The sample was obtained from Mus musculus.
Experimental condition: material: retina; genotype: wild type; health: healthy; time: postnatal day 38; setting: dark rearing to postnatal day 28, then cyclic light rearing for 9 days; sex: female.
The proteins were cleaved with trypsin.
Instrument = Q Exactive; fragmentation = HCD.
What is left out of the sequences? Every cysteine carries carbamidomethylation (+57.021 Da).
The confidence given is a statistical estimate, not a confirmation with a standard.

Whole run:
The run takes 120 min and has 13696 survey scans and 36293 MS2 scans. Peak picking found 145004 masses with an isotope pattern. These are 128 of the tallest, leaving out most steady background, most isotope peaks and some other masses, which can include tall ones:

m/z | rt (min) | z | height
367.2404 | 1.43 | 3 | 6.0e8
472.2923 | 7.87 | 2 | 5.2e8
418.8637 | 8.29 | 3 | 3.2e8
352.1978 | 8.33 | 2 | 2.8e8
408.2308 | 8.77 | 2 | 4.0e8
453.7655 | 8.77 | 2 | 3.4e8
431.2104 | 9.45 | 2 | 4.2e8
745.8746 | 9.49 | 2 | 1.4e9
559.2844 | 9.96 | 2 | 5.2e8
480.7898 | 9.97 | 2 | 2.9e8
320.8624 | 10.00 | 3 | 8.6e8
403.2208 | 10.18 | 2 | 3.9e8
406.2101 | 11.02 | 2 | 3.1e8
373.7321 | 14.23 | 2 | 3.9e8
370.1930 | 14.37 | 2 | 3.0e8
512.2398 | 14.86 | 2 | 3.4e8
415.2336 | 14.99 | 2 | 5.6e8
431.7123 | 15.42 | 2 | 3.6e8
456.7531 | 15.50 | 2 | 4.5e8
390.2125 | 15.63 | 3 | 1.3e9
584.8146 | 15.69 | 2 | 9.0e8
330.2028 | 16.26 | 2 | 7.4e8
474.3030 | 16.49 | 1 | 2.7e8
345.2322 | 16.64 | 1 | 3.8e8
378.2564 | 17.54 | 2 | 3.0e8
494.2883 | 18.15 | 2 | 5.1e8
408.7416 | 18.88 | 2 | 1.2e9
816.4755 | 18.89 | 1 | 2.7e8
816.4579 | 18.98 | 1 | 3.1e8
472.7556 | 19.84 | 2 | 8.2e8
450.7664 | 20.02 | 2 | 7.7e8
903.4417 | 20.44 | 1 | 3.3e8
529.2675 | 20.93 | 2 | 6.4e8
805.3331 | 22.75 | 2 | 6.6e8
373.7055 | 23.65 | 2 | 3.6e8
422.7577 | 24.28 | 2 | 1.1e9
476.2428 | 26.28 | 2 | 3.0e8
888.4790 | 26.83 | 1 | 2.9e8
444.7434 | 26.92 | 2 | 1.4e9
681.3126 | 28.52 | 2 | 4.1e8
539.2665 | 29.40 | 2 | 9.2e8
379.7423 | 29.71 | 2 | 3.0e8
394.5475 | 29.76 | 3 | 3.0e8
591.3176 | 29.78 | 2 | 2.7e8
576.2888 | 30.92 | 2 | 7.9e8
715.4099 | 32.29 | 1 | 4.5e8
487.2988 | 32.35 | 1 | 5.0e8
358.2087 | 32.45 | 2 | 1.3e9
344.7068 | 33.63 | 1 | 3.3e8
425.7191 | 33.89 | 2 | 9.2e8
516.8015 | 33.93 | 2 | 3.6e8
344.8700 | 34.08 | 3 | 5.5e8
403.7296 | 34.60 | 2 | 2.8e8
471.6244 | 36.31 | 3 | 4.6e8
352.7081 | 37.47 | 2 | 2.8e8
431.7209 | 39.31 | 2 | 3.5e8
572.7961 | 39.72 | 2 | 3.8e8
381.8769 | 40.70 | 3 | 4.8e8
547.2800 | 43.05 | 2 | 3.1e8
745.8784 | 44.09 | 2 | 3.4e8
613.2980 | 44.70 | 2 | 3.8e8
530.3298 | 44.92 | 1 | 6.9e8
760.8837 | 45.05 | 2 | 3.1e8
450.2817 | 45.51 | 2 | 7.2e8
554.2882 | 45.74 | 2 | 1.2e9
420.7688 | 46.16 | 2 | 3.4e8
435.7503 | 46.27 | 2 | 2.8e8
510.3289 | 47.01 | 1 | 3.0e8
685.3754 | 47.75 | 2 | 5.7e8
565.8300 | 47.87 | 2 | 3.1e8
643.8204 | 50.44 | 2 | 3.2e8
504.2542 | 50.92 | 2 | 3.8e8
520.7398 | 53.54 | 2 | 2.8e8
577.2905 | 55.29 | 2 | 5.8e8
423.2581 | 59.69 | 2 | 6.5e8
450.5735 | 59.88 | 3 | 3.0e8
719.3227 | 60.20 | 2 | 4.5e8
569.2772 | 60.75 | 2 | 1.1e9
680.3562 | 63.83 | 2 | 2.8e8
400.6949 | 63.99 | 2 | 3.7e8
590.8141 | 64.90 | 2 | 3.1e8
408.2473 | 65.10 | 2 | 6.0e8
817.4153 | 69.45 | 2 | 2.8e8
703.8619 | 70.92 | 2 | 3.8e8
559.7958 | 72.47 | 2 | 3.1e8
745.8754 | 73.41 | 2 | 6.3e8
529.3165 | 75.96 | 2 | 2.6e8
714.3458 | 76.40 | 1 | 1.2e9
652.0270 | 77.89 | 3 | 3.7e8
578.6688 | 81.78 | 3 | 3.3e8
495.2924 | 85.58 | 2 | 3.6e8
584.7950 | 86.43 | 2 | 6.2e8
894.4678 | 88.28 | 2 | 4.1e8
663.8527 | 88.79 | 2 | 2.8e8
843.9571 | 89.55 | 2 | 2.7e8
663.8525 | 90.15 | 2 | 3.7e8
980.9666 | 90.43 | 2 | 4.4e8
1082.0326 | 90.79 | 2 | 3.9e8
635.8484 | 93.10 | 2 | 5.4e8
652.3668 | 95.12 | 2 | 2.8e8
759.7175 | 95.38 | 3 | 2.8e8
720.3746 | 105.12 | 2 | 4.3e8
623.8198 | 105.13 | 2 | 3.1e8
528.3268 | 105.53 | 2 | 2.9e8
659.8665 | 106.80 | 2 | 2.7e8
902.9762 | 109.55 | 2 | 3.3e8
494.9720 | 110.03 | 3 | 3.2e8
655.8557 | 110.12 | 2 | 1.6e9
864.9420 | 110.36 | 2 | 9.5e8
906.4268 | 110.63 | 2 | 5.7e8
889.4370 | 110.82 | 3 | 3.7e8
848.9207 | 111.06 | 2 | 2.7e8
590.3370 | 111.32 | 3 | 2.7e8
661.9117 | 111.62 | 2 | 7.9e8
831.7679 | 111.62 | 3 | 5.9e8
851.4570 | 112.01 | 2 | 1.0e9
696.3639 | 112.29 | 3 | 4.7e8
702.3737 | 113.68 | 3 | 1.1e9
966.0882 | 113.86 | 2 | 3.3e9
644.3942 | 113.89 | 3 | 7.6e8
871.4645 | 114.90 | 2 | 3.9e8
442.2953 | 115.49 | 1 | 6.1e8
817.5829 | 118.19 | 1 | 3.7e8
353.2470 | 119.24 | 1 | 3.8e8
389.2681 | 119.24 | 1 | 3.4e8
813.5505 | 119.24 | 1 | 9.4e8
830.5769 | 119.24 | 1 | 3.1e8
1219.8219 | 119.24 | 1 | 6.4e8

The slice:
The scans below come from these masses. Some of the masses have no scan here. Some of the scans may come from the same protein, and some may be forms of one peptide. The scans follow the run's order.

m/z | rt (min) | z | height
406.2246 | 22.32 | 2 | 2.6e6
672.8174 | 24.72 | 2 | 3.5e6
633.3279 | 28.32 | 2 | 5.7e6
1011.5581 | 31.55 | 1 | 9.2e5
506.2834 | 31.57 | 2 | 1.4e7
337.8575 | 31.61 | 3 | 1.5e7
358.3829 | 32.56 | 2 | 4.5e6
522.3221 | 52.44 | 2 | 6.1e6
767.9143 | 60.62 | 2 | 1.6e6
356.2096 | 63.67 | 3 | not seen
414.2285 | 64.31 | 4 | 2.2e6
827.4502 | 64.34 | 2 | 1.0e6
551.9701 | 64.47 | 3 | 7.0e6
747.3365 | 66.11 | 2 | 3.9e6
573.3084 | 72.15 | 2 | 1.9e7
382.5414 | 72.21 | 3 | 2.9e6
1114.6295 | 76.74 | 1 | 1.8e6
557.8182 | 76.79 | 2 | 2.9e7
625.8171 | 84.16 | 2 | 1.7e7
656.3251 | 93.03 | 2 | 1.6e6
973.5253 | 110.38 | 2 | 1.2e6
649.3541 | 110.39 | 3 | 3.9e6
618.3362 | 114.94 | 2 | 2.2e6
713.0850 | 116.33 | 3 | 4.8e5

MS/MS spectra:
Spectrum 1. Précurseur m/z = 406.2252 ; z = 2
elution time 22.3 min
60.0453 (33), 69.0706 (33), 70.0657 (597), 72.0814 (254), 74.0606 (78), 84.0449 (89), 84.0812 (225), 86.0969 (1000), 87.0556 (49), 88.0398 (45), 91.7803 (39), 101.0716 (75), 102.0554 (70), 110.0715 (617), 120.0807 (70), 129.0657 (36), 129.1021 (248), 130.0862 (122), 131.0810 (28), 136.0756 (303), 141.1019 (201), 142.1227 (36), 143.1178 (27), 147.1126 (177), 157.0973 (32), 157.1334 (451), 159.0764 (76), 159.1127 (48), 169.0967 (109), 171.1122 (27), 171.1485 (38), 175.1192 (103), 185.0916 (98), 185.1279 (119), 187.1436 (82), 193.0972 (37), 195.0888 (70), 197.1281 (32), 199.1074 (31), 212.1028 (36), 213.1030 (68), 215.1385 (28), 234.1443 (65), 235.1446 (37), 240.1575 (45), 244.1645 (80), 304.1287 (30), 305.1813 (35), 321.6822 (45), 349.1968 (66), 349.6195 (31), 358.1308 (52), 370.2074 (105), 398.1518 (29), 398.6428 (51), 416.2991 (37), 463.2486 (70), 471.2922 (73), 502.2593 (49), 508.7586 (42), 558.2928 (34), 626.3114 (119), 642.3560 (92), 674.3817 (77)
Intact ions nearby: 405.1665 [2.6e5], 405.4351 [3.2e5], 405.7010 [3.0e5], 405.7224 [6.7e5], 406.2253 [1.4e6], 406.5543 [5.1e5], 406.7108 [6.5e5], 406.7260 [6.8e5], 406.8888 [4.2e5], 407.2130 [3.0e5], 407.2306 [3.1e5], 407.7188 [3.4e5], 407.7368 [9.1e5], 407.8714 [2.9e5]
Interpretation: HGLEISR [90%]
From: Lipopolysaccharide-responsive and beige-like anchor protein (Lrba, Q9ESE1)
Peak identities:
- 60.0453: imm(S)
- 84.0449: imm(E-18)
- 86.0969: imm(L/I)
- 102.0554: imm(E)
- 110.0715: imm(H)
- 175.1192: y1
- 195.0888: b2
- 674.3817: y6

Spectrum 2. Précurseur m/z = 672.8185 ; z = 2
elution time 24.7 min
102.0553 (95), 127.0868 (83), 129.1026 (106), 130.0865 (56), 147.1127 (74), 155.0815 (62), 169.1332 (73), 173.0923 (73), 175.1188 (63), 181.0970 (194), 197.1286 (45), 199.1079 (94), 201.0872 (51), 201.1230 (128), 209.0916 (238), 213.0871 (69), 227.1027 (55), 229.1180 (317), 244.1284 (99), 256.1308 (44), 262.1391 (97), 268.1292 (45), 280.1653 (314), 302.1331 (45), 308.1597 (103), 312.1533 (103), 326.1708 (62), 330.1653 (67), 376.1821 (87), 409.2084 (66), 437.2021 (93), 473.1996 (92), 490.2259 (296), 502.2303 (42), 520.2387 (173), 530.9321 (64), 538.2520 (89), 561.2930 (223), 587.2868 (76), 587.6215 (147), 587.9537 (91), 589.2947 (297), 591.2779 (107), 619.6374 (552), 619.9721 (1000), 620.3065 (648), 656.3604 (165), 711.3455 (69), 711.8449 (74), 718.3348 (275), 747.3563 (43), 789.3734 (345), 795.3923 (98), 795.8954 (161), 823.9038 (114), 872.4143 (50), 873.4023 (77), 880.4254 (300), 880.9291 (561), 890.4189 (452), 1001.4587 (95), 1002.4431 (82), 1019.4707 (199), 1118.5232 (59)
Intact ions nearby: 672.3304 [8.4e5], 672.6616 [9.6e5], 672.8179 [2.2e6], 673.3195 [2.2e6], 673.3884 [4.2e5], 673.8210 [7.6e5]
Interpretation: EPVETAEVNNDK [99%]
From: Anamorsin (Ciapin1, Q8WTY4)
Peak identities:
- 102.0553: a1
- 129.1026: y1-18
- 130.0865: y1-17
- 147.1127: y1
- 199.1079: a2
- 209.0916: b2-18
- 227.1027: b2
- 244.1284: y2-18
- 262.1391: y2
- 302.1331: internal-ETA
- 308.1597: b3-18
- 312.1533: internal-VET-18
- 326.1708: b3
- 330.1653: internal-VET
- 376.1821: y3
- 437.2021: b4-18
- 473.1996: y4-17
- 490.2259: y4
- 538.2520: b5-18
- 589.2947: y5
- 718.3348: y6
- 789.3734: y7
- 872.4143: y8-18
- 873.4023: y8-17
- 890.4189: y8
- 1001.4587: y9-18
- 1002.4431: y9-17
- 1019.4707: y9
- 1118.5232: y10

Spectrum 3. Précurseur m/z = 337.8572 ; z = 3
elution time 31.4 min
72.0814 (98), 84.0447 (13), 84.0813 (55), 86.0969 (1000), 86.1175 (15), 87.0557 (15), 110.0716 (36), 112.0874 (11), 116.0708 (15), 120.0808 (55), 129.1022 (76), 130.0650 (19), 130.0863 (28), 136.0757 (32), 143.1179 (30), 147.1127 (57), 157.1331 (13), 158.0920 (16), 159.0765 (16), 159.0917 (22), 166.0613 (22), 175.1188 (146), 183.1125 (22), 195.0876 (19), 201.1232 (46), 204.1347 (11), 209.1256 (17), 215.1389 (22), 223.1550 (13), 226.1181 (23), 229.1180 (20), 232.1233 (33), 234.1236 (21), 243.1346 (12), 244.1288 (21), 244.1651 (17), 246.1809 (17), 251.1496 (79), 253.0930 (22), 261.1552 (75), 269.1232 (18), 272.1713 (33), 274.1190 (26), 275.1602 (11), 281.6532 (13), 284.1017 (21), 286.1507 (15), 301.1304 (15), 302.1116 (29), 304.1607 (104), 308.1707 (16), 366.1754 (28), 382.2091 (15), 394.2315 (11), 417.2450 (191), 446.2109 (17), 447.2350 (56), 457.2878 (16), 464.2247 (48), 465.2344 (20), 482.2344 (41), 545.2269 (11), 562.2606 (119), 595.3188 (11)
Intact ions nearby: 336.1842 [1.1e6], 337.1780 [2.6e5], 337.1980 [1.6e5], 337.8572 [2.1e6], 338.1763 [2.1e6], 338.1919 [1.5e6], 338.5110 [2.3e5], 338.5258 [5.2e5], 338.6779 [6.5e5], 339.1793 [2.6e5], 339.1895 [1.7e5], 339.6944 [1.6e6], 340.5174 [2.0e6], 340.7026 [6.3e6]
Interpretation: LHGSSILER [99%]
From: Rod cGMP-specific 3',5'-cyclic phosphodiesterase subunit alpha (Pde6a, P27664) (or a close relative)
Peak identities:
- 84.0447: imm(E-18)
- 86.0969: imm(L/I)
- 110.0716: imm(H)
- 112.0874: imm(R-17)
- 158.0920: y1-17
- 175.1188: y1
- 183.1125: internal-SI-18
- 195.0876: internal-HG
- 201.1232: internal-SI
- 209.1256: y3^2+
- 215.1389: internal-LE-28
- 223.1550: a2
- 243.1346: internal-LE
- 251.1496: b2
- 286.1507: y2-18
- 304.1607: y2
- 308.1707: b3
- 417.2450: y3
- 464.2247: b5-18
- 482.2344: b5
- 595.3188: b6

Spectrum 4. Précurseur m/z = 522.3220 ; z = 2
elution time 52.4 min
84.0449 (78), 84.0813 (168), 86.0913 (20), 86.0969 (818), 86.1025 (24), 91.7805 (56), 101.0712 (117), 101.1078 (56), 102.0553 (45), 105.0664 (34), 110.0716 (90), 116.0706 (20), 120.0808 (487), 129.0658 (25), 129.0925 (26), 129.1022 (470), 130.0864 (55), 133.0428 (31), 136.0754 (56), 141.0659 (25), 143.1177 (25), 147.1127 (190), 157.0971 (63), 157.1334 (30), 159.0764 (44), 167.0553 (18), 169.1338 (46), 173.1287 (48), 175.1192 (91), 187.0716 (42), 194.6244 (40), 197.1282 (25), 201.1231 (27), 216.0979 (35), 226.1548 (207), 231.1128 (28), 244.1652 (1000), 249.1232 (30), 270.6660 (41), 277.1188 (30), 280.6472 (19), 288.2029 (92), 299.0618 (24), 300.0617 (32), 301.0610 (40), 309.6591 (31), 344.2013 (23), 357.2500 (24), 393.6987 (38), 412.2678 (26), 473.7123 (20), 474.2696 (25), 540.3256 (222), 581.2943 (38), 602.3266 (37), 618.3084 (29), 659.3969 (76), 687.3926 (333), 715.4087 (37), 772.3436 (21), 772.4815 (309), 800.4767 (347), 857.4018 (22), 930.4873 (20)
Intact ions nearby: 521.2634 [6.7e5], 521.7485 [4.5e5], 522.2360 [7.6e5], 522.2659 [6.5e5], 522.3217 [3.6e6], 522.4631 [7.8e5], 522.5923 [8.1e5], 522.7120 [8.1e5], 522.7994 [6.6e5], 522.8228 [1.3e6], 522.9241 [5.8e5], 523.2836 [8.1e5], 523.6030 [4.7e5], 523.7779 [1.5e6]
Interpretation: RLAAQFIPK [99%]
From: Apoptosis inhibitor 5 (Api5, O35841)
Peak identities:
- 84.0449: imm(Q-17)
- 84.0813: imm(K-17)
- 86.0969: imm(L/I)
- 101.0712: imm(Q)
- 101.1078: imm(K)
- 120.0808: imm(F)
- 129.1022: y1-18
- 130.0864: y1-17
- 147.1127: y1
- 226.1548: y2-18
- 244.1652: y2
- 270.6660: b5^2+
- 344.2013: b6^2+
- 357.2500: y3
- 412.2678: b4
- 540.3256: b5
- 659.3969: a6
- 687.3926: b6
- 772.4815: a7
- 800.4767: b7

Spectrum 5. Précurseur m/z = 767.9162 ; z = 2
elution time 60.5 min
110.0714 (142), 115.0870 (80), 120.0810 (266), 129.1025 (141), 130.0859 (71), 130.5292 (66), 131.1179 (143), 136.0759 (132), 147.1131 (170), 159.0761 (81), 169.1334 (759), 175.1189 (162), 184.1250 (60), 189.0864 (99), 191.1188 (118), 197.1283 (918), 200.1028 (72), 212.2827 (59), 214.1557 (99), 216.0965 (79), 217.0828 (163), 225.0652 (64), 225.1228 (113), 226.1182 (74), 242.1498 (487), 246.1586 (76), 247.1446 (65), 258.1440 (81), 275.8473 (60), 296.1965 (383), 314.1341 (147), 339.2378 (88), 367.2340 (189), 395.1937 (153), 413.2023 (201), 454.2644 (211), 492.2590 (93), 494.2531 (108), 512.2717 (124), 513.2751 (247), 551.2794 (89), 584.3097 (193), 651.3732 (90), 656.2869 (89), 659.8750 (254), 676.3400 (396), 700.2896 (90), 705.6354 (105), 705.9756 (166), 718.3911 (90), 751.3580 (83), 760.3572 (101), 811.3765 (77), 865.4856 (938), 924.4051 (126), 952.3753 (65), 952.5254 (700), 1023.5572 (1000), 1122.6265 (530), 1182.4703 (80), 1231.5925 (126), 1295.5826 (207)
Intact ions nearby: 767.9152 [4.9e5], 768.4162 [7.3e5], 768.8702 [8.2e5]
Interpretation: SEPVVASPALAGPSPR [99%]
From: Photoreceptor-specific nuclear receptor (Nr2e3, Q9QXZ7)
Peak identities:
- 159.0761: internal-AS
- 169.1334: internal-PV-28
- 175.1189: y1
- 189.0864: a2
- 197.1283: internal-PV
- 217.0828: b2
- 226.1182: internal-AGP
- 242.1498: internal-LAG
- 258.1440: internal-VAS
- 296.1965: internal-PVV
- 314.1341: b3
- 367.2340: internal-PVVA
- 395.1937: b4-18
- 413.2023: b4
- 454.2644: internal-PVVAS
- 494.2531: b5-18
- 512.2717: b5
- 513.2751: y5
- 584.3097: y6
- 659.8750: y14^2+
- 865.4856: y9
- 952.5254: y10
- 1023.5572: y11
- 1122.6265: y12

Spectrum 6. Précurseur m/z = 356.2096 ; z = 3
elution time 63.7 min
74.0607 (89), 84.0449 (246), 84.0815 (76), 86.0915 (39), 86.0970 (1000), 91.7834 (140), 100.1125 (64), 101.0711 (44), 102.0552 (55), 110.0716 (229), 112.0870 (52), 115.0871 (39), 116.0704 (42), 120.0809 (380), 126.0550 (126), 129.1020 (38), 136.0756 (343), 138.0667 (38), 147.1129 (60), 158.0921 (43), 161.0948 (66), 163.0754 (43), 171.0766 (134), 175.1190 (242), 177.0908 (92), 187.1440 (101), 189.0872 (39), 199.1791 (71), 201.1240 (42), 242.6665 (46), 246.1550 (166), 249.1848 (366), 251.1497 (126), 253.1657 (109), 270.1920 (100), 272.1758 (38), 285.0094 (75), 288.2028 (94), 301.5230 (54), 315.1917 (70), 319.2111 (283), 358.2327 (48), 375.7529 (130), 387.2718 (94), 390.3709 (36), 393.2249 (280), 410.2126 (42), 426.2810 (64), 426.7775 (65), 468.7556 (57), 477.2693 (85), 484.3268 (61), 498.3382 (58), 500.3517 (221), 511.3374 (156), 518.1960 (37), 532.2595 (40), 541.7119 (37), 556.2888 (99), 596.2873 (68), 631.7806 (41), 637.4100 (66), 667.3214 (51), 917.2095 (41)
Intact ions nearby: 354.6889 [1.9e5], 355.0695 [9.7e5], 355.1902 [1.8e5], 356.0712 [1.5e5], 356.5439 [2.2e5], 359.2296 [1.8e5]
Interpretation: IRLQYFAR [99%]
From: Apoptosis inhibitor 5 (Api5, O35841)
Peak identities:
- 84.0449: imm(Q-17)
- 86.0970: imm(L/I)
- 101.0711: imm(Q)
- 112.0870: imm(R-17)
- 120.0809: imm(F)
- 136.0756: imm(Y)
- 158.0921: y1-17
- 175.1190: y1
- 246.1550: y2
- 253.1657: b2-17
- 270.1920: b2
- 393.2249: y3
- 468.7556: y7-17^2+
- 477.2693: y7^2+
- 511.3374: b4
- 556.2888: y4
- 667.3214: y5-17

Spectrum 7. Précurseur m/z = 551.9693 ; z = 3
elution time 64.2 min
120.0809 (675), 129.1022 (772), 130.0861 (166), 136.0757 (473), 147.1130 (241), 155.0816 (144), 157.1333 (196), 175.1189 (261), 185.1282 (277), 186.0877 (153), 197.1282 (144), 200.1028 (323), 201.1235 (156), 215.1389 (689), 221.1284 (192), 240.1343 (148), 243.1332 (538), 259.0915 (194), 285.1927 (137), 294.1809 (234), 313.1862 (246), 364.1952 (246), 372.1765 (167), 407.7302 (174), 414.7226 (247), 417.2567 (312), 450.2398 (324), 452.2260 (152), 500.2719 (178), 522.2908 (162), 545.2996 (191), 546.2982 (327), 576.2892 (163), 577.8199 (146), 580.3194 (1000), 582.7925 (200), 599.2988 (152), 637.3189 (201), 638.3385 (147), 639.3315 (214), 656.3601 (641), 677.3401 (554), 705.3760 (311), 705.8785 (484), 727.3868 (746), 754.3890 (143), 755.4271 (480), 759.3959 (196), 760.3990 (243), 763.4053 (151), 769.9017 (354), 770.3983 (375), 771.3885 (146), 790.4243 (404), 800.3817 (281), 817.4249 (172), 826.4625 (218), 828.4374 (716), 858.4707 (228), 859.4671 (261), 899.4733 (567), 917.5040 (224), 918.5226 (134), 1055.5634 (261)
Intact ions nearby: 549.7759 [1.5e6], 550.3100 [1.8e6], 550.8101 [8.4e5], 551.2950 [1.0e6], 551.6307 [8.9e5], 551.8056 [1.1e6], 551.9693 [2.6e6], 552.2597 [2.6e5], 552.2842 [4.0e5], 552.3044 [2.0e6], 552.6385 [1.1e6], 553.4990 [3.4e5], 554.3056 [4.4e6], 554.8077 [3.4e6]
Interpretation: KEEIVGVATFYNRK [99%]
From: Rod cGMP-specific 3',5'-cyclic phosphodiesterase subunit alpha (Pde6a, P27664) (or a close relative)
Peak identities:
- 120.0809: imm(F)
- 129.1022: y1-18
- 130.0861: y1-17
- 136.0757: imm(Y)
- 147.1130: y1
- 215.1389: internal-EI-28
- 240.1343: b2-18
- 243.1332: internal-EI
- 259.0915: internal-EE
- 364.1952: y5^2+
- 372.1765: internal-EEI
- 414.7226: y6^2+
- 417.2567: y3
- 450.2398: y7^2+
- 500.2719: b4
- 546.2982: prec-17^3+
- 577.8199: y10^2+
- 580.3194: y4
- 639.3315: b6-17
- 656.3601: b6
- 727.3868: y5
- 755.4271: b7
- 763.4053: y13^2+
- 826.4625: b8
- 828.4374: y6
- 899.4733: y7
- 1055.5634: y9
Likely interfering peptide: GAALITAVACR (2+), giving y1 175.1189, b3 200.1028, b4 313.1862, y5 576.2892, y6 677.3401, y7 790.4243

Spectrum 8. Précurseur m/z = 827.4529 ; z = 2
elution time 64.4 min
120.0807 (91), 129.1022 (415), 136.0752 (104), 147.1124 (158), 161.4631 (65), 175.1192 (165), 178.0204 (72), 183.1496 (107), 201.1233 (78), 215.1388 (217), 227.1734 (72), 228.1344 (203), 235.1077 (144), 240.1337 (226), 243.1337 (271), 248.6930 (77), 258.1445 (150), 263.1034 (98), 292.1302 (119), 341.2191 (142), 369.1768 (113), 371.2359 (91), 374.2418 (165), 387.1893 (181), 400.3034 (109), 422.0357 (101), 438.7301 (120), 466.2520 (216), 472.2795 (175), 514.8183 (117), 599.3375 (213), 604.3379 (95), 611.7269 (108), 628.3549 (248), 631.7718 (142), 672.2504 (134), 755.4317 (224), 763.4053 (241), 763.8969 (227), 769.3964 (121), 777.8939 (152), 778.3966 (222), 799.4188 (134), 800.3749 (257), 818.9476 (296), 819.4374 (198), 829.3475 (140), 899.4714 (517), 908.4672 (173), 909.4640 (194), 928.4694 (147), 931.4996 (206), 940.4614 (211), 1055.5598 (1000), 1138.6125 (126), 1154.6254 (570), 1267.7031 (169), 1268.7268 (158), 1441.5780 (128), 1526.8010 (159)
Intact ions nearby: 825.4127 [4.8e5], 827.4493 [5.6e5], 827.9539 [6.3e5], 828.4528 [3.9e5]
Same neutral mass as scan 7, at another charge and at about the same time. Shared peaks include that scan's b7, y1, y7, y9 and y13^2+.
Interpretation: KEEIVGVATFYNRK [99%]
From: Rod cGMP-specific 3',5'-cyclic phosphodiesterase subunit alpha (Pde6a, P27664) (or a close relative)
Peak identities:
- 120.0807: imm(F)
- 129.1022: y1-18
- 136.0752: imm(Y)
- 147.1124: y1
- 228.1344: internal-GVA
- 240.1337: b2-18
- 258.1445: b2
- 369.1768: b3-18
- 387.1893: b3
- 599.3375: b5
- 755.4317: b7
- 763.4053: y13^2+
- 818.9476: prec-17^2+
- 899.4714: y7
- 1055.5598: y9
- 1154.6254: y10
- 1267.7031: y11

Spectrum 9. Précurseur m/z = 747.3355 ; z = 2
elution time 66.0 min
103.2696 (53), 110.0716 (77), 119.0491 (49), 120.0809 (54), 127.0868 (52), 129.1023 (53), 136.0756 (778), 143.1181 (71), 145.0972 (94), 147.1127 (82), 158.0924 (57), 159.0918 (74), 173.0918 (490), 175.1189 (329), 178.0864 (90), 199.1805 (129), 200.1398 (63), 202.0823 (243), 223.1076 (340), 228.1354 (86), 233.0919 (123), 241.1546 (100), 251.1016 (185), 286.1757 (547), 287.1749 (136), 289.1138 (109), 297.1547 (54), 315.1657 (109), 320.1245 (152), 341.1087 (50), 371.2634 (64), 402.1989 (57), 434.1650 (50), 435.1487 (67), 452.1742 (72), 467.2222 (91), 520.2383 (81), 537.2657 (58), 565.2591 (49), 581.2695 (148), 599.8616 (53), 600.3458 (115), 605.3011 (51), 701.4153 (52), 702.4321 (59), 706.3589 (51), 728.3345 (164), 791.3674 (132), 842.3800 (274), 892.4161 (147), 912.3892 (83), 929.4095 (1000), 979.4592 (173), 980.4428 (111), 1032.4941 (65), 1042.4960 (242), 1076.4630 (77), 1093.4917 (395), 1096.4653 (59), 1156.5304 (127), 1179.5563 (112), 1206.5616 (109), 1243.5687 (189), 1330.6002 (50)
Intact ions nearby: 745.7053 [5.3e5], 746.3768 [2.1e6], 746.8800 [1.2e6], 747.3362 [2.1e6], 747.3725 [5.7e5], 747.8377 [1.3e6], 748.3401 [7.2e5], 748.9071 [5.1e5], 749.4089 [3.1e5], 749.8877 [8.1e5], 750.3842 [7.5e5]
Interpretation: YSSNLSNFNYER [99%]
From: Apoptosis inhibitor 5 (Api5, O35841)
Peak identities:
- 120.0809: imm(F)
- 136.0756: imm(Y)
- 158.0924: y1-17
- 175.1189: y1
- 200.1398: internal-NL-28
- 202.0823: internal-SN
- 223.1076: a2
- 228.1354: internal-NL
- 233.0919: b2-18
- 251.1016: b2
- 289.1138: internal-SSN
- 297.1547: internal-SNL-18
- 315.1657: internal-SNL
- 320.1245: b3-18
- 402.1989: internal-SSNL
- 434.1650: b4-18
- 435.1487: b4-17
- 452.1742: b4
- 467.2222: y3
- 537.2657: a5
- 565.2591: b5
- 581.2695: y4
- 728.3345: y5
- 842.3800: y6
- 912.3892: y7-17
- 929.4095: y7
- 1042.4960: y8
- 1156.5304: y9
- 1243.5687: y10
- 1330.6002: y11

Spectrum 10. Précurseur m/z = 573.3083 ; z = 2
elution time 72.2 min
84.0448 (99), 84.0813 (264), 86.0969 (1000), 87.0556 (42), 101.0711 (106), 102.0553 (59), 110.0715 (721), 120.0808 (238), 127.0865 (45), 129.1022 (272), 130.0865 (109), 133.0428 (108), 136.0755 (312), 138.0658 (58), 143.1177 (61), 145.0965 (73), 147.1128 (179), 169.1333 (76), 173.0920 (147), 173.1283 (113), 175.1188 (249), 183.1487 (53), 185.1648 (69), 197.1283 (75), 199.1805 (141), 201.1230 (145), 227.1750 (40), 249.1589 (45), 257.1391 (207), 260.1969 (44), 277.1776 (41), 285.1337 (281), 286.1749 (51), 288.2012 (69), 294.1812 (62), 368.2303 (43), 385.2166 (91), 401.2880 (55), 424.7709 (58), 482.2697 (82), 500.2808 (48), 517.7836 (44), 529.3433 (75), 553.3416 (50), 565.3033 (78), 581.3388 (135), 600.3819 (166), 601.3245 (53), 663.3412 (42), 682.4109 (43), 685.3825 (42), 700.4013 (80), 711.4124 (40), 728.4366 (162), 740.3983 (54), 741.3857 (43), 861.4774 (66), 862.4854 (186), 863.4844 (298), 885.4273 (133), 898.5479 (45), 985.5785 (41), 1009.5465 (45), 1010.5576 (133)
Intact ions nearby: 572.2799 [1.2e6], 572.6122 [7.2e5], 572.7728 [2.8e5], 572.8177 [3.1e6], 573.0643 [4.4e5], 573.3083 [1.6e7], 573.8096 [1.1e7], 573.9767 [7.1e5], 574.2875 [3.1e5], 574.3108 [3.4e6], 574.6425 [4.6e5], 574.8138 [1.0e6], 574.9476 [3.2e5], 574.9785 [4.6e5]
Interpretation: CSGLQAQILR [99%]
From: MICOS complex subunit Mic25 (Chchd6, Q91VN4)
Peak identities:
- 84.0448: imm(Q-17)
- 86.0969: imm(L/I)
- 101.0711: imm(Q)
- 133.0428: a1
- 175.1188: y1
- 288.2012: y2
- 401.2880: y3
- 529.3433: y4
- 600.3819: y5
- 711.4124: y6-17
- 728.4366: y6
- 898.5479: y8
- 985.5785: y9

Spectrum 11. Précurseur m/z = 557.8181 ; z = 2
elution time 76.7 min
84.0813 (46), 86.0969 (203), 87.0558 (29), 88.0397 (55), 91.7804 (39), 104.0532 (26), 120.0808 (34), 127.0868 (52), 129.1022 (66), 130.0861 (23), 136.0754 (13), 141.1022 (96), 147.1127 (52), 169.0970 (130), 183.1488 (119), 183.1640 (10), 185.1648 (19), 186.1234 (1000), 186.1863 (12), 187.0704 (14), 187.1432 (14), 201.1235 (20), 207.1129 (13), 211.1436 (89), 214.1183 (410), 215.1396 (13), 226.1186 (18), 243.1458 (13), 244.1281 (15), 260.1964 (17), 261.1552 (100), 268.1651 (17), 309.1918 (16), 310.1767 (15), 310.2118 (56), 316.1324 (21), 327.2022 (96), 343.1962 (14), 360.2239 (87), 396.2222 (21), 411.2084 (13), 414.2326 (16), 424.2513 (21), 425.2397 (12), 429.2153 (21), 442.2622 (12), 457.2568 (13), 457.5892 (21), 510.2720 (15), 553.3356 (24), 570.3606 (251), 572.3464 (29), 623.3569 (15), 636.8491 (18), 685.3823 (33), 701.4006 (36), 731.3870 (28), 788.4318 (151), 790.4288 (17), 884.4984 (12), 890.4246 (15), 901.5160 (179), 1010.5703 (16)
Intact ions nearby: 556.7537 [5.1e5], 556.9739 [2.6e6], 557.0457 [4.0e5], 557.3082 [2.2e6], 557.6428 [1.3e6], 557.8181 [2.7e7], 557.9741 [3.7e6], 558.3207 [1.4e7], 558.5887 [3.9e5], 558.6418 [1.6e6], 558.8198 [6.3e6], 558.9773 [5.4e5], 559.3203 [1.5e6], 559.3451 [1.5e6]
Interpretation: NVLSMPIVNK [99%]
From: Rod cGMP-specific 3',5'-cyclic phosphodiesterase subunit alpha (Pde6a, P27664) (or a close relative)
Peak identities:
- 84.0813: imm(K-17)
- 86.0969: imm(L/I)
- 87.0558: a1
- 104.0532: imm(M)
- 129.1022: y1-18
- 130.0861: y1-17
- 147.1127: y1
- 183.1488: internal-PI-28
- 186.1234: a2
- 201.1235: internal-LS
- 211.1436: internal-PI
- 214.1183: b2
- 243.1458: y2-18
- 244.1281: y2-17
- 261.1552: y2
- 309.1918: b3-18
- 310.1767: b3-17
- 310.2118: internal-PIV
- 316.1324: internal-SMP
- 327.2022: b3
- 343.1962: y3-17
- 360.2239: y3
- 396.2222: b4-18
- 414.2326: b4
- 424.2513: internal-PIVN
- 429.2153: internal-LSMP
- 553.3356: y5-17
- 570.3606: y5
- 701.4006: y6
- 788.4318: y7
- 901.5160: y8

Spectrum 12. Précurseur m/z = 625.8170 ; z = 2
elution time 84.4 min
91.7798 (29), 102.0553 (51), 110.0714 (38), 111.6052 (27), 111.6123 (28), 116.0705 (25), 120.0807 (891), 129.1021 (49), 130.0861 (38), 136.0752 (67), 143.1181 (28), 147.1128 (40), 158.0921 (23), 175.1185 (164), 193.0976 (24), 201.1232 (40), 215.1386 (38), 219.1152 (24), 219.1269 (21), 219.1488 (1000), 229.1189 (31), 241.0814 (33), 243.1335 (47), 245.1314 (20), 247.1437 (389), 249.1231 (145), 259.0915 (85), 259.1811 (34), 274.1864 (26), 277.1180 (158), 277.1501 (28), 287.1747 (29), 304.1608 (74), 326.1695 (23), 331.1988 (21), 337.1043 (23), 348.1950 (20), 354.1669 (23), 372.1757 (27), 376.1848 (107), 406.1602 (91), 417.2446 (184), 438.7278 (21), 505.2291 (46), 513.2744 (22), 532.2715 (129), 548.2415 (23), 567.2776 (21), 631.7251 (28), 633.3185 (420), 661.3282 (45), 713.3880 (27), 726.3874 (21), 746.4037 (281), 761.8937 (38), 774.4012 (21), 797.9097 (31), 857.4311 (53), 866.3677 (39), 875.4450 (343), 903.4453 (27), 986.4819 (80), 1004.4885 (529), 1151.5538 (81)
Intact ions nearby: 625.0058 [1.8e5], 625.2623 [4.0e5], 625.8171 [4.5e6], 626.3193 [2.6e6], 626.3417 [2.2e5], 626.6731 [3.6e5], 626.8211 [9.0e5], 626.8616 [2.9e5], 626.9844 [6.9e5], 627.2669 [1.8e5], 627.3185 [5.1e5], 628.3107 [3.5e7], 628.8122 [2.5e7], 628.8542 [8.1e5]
Interpretation: VFEELTDIER [99%]
From: Rod cGMP-specific 3',5'-cyclic phosphodiesterase subunit alpha (Pde6a, P27664) (or a close relative)
Peak identities:
- 102.0553: imm(E)
- 120.0807: imm(F)
- 158.0921: y1-17
- 175.1185: y1
- 201.1232: internal-DI-28
- 215.1386: internal-LT
- 219.1488: a2
- 229.1189: internal-DI
- 241.0814: internal-EE-18
- 243.1335: internal-EL
- 247.1437: b2
- 249.1231: internal-FE-28
- 259.0915: internal-EE
- 277.1180: internal-FE
- 304.1608: y2
- 348.1950: a3
- 354.1669: internal-EEL-18
- 372.1757: internal-EEL
- 376.1848: b3
- 406.1602: internal-FEE
- 417.2446: y3
- 505.2291: b4
- 532.2715: y4
- 567.2776: y9-18^2+
- 633.3185: y5
- 746.4037: y6
- 857.4311: y7-18
- 875.4450: y7
- 986.4819: y8-18
- 1004.4885: y8
- 1151.5538: y9

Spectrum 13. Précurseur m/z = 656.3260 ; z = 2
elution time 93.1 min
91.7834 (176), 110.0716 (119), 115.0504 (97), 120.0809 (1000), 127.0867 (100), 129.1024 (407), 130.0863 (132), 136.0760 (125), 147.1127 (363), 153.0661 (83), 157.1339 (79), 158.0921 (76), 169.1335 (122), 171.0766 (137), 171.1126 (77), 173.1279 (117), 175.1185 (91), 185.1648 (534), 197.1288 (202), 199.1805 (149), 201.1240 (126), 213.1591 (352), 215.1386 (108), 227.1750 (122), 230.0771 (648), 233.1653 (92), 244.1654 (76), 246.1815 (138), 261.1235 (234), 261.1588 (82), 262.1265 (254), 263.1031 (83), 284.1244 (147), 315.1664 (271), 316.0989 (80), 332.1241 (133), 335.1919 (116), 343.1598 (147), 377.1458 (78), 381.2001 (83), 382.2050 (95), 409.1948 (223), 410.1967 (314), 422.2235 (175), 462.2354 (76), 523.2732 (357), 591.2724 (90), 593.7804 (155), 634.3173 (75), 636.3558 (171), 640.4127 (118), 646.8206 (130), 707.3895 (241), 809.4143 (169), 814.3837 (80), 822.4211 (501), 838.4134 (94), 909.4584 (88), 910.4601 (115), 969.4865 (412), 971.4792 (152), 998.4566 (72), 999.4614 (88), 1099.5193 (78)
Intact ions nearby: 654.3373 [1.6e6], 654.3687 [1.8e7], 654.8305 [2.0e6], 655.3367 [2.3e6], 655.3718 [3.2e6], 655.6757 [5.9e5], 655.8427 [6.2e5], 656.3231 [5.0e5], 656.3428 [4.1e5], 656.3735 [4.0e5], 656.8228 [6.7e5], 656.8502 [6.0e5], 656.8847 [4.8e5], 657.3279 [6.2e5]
Interpretation: GGDLFDAITSTSK [98%]
From: Serine/threonine-protein kinase DCLK1 (Dclk1, Q9JLM8)
Peak identities:
- 115.0504: b2
- 120.0809: imm(F)
- 129.1024: y1-18
- 130.0863: y1-17
- 147.1127: y1
- 230.0771: b3
- 315.1664: a4
- 335.1919: y3
- 343.1598: b4
- 422.2235: y4
- 523.2732: y5
- 636.3558: y6
- 707.3895: y7
- 822.4211: y8
- 969.4865: y9

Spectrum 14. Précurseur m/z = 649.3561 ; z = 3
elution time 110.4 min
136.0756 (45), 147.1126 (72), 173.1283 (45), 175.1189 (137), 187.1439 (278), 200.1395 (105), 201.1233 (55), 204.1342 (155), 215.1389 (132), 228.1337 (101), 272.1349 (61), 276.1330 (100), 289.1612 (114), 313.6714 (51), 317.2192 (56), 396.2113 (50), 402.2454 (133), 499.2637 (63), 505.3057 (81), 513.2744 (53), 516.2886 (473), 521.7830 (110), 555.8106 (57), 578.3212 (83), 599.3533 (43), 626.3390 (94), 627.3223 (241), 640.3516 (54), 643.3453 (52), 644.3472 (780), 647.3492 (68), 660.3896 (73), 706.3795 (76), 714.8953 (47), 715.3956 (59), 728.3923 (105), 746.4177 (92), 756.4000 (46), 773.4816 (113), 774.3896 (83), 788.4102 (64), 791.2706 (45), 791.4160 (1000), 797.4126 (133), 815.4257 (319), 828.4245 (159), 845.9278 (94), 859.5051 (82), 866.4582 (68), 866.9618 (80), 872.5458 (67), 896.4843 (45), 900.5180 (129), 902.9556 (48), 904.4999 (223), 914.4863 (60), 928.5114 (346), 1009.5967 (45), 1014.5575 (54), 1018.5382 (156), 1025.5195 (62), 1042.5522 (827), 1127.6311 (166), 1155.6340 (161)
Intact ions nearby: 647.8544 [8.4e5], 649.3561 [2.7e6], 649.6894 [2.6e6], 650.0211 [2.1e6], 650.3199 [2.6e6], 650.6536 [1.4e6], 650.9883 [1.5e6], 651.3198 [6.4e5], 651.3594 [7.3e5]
Interpretation: TLLRDESLNIFQNLNR [99%]
From: Rod cGMP-specific 3',5'-cyclic phosphodiesterase subunit alpha (Pde6a, P27664)
Peak identities:
- 173.1283: internal-SL-28
- 175.1189: y1
- 187.1439: a2
- 200.1395: internal-LN-28
- 201.1233: internal-SL
- 215.1389: b2
- 228.1337: internal-LN
- 272.1349: y2-17
- 276.1330: internal-FQ
- 289.1612: y2
- 396.2113: y6^2+
- 402.2454: y3
- 499.2637: y4-17
- 516.2886: y4
- 521.7830: b9^2+
- 578.3212: b10^2+
- 599.3533: b5
- 627.3223: y5-17
- 643.3453: prec-18^3+
- 644.3472: y5
- 728.3923: b6
- 774.3896: y6-17
- 791.4160: y6
- 797.4126: b7-18
- 815.4257: b7
- 866.4582: y14^2+
- 866.9618: y14^2+ iso1
- 900.5180: a8
- 904.4999: y7
- 914.4863: y15-17^2+
- 928.5114: b8
- 1014.5575: a9
- 1018.5382: y8
- 1025.5195: b9-17
- 1042.5522: b9
- 1155.6340: b10
Likely interfering peptide: GSNDM(+15.99)QYQHVIETLIGK (3+), giving y1 147.1126, y2 204.1342, y3 317.2192, y6 660.3896, y7 773.4816, y8 872.5458, y9 1009.5967

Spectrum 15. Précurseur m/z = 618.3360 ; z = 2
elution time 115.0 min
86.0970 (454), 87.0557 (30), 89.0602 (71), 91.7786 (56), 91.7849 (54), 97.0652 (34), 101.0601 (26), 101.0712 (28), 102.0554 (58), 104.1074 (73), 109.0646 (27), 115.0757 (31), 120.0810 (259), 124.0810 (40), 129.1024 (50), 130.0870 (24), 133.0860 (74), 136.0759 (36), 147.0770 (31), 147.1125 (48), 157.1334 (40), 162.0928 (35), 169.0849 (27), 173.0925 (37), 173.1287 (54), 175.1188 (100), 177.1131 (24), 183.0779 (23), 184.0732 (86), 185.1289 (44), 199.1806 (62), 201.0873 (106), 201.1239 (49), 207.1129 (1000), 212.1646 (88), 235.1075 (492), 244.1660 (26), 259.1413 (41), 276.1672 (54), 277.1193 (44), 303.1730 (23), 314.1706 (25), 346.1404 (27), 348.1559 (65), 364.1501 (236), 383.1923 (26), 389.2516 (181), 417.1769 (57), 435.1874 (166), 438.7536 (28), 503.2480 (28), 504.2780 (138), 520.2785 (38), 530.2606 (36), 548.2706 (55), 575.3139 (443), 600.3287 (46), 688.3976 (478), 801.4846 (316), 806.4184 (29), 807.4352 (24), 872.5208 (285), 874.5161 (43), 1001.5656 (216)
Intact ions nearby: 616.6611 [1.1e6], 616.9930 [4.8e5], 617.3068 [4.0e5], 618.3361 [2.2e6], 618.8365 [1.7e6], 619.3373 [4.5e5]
Interpretation: SFEALLADLTR [99%]
From: Serine/threonine-protein kinase DCLK1 (Dclk1, Q9JLM8)
Peak identities:
- 86.0970: imm(L/I)
- 102.0554: imm(E)
- 120.0810: imm(F)
- 157.1334: internal-AL-28
- 173.0925: internal-EA-28
- 175.1188: y1
- 183.0779: internal-EA-18
- 185.1289: internal-AL
- 201.0873: internal-EA
- 207.1129: a2
- 235.1075: b2
- 259.1413: y2-17
- 276.1672: y2
- 277.1193: internal-FE
- 314.1706: internal-EAL
- 346.1404: b3-18
- 348.1559: internal-FEA
- 364.1501: b3
- 389.2516: y3
- 417.1769: b4-18
- 435.1874: b4
- 504.2780: y4
- 520.2785: a5
- 530.2606: b5-18
- 548.2706: b5
- 575.3139: y5
- 688.3976: y6
- 801.4846: y7
- 872.5208: y8
- 1001.5656: y9

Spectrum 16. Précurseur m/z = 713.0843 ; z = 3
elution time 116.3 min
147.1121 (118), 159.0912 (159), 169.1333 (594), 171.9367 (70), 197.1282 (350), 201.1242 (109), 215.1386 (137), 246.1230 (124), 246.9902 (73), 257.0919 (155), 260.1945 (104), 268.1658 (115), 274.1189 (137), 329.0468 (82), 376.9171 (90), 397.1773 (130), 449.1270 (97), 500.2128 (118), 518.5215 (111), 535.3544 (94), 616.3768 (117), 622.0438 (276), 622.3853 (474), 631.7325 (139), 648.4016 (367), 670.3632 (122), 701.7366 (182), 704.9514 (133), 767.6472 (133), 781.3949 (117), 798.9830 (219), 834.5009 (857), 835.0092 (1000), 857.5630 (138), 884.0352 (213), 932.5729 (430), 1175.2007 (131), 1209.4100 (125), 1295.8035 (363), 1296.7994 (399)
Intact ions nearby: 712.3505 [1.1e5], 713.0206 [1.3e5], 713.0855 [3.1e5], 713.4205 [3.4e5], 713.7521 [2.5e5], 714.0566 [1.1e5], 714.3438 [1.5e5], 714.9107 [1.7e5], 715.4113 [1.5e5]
Interpretation: WSPVASTLPELVQRLVTIK [99%]
From: Dynactin subunit 2 (Dctn2, Q99KJ8)
Peak identities:
- 147.1121: y1
- 159.0912: imm(W)
- 246.1230: a2
- 260.1945: y2
- 268.1658: internal-PVA
- 274.1189: b2
- 535.3544: y9^2+
- 622.0438: y17^3+
- 648.4016: y11^2+
- 704.9514: y12^2+
- 798.9830: y14^2+
- 834.5009: y15^2+
- 835.0092: y15^2+ iso1
- 857.5630: y7
- 884.0352: y16^2+
- 932.5729: y17^2+
- 1295.8035: y11
- 1296.7994: y11 iso1

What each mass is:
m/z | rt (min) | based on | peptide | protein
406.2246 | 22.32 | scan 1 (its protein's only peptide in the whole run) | HGLEISR | Lrba (rests on one peptide)
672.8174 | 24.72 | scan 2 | EPVETAEVNNDK | Ciapin1
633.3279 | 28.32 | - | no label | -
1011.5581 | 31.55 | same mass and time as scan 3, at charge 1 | LHGSSILER | Pde6a (or a close relative)
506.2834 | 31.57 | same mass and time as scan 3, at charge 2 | LHGSSILER | Pde6a (or a close relative)
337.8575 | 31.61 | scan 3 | LHGSSILER | Pde6a (or a close relative)
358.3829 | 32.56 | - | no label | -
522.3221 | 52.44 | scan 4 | RLAAQFIPK | Api5
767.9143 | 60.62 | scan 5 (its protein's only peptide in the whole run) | SEPVVASPALAGPSPR | Nr2e3 (rests on one peptide)
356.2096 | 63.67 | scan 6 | IRLQYFAR | Api5
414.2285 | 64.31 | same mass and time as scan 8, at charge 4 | KEEIVGVATFYNRK | Pde6a (or a close relative)
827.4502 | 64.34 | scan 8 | KEEIVGVATFYNRK | Pde6a (or a close relative)
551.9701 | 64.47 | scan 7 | KEEIVGVATFYNRK | Pde6a (or a close relative)
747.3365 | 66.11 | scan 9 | YSSNLSNFNYER | Api5
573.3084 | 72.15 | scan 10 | CSGLQAQILR | Chchd6
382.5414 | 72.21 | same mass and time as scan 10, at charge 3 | CSGLQAQILR | Chchd6
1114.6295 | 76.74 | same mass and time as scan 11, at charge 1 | NVLSMPIVNK | Pde6a (or a close relative)
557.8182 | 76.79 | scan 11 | NVLSMPIVNK | Pde6a (or a close relative)
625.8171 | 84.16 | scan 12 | VFEELTDIER | Pde6a (or a close relative)
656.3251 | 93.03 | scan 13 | GGDLFDAITSTSK | Dclk1
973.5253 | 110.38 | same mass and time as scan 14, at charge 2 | TLLRDESLNIFQNLNR | Pde6a
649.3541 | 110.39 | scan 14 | TLLRDESLNIFQNLNR | Pde6a
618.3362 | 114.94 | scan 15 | SFEALLADLTR | Dclk1
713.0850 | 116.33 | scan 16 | WSPVASTLPELVQRLVTIK | Dctn2

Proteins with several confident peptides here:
- Scans 3, 7, 8, 11, 12 and 14: 5 peptides of Rod cGMP-specific 3',5'-cyclic phosphodiesterase subunit alpha (Pde6a, P27664). These scans cover residues 248-257, 384-407, 621-629 and 637-652 of its 859 residues. 4 of the peptides could also come from a close relative.
- Scans 4, 6 and 9: 3 peptides of Apoptosis inhibitor 5 (Api5, O35841). These scans cover residues 43-51, 375-382 and 488-499 of its 504 residues.
- Scans 13 and 15: 2 peptides of Serine/threonine-protein kinase DCLK1 (Dclk1, Q9JLM8). These scans cover residues 83-93 and 486-498 of its 756 residues.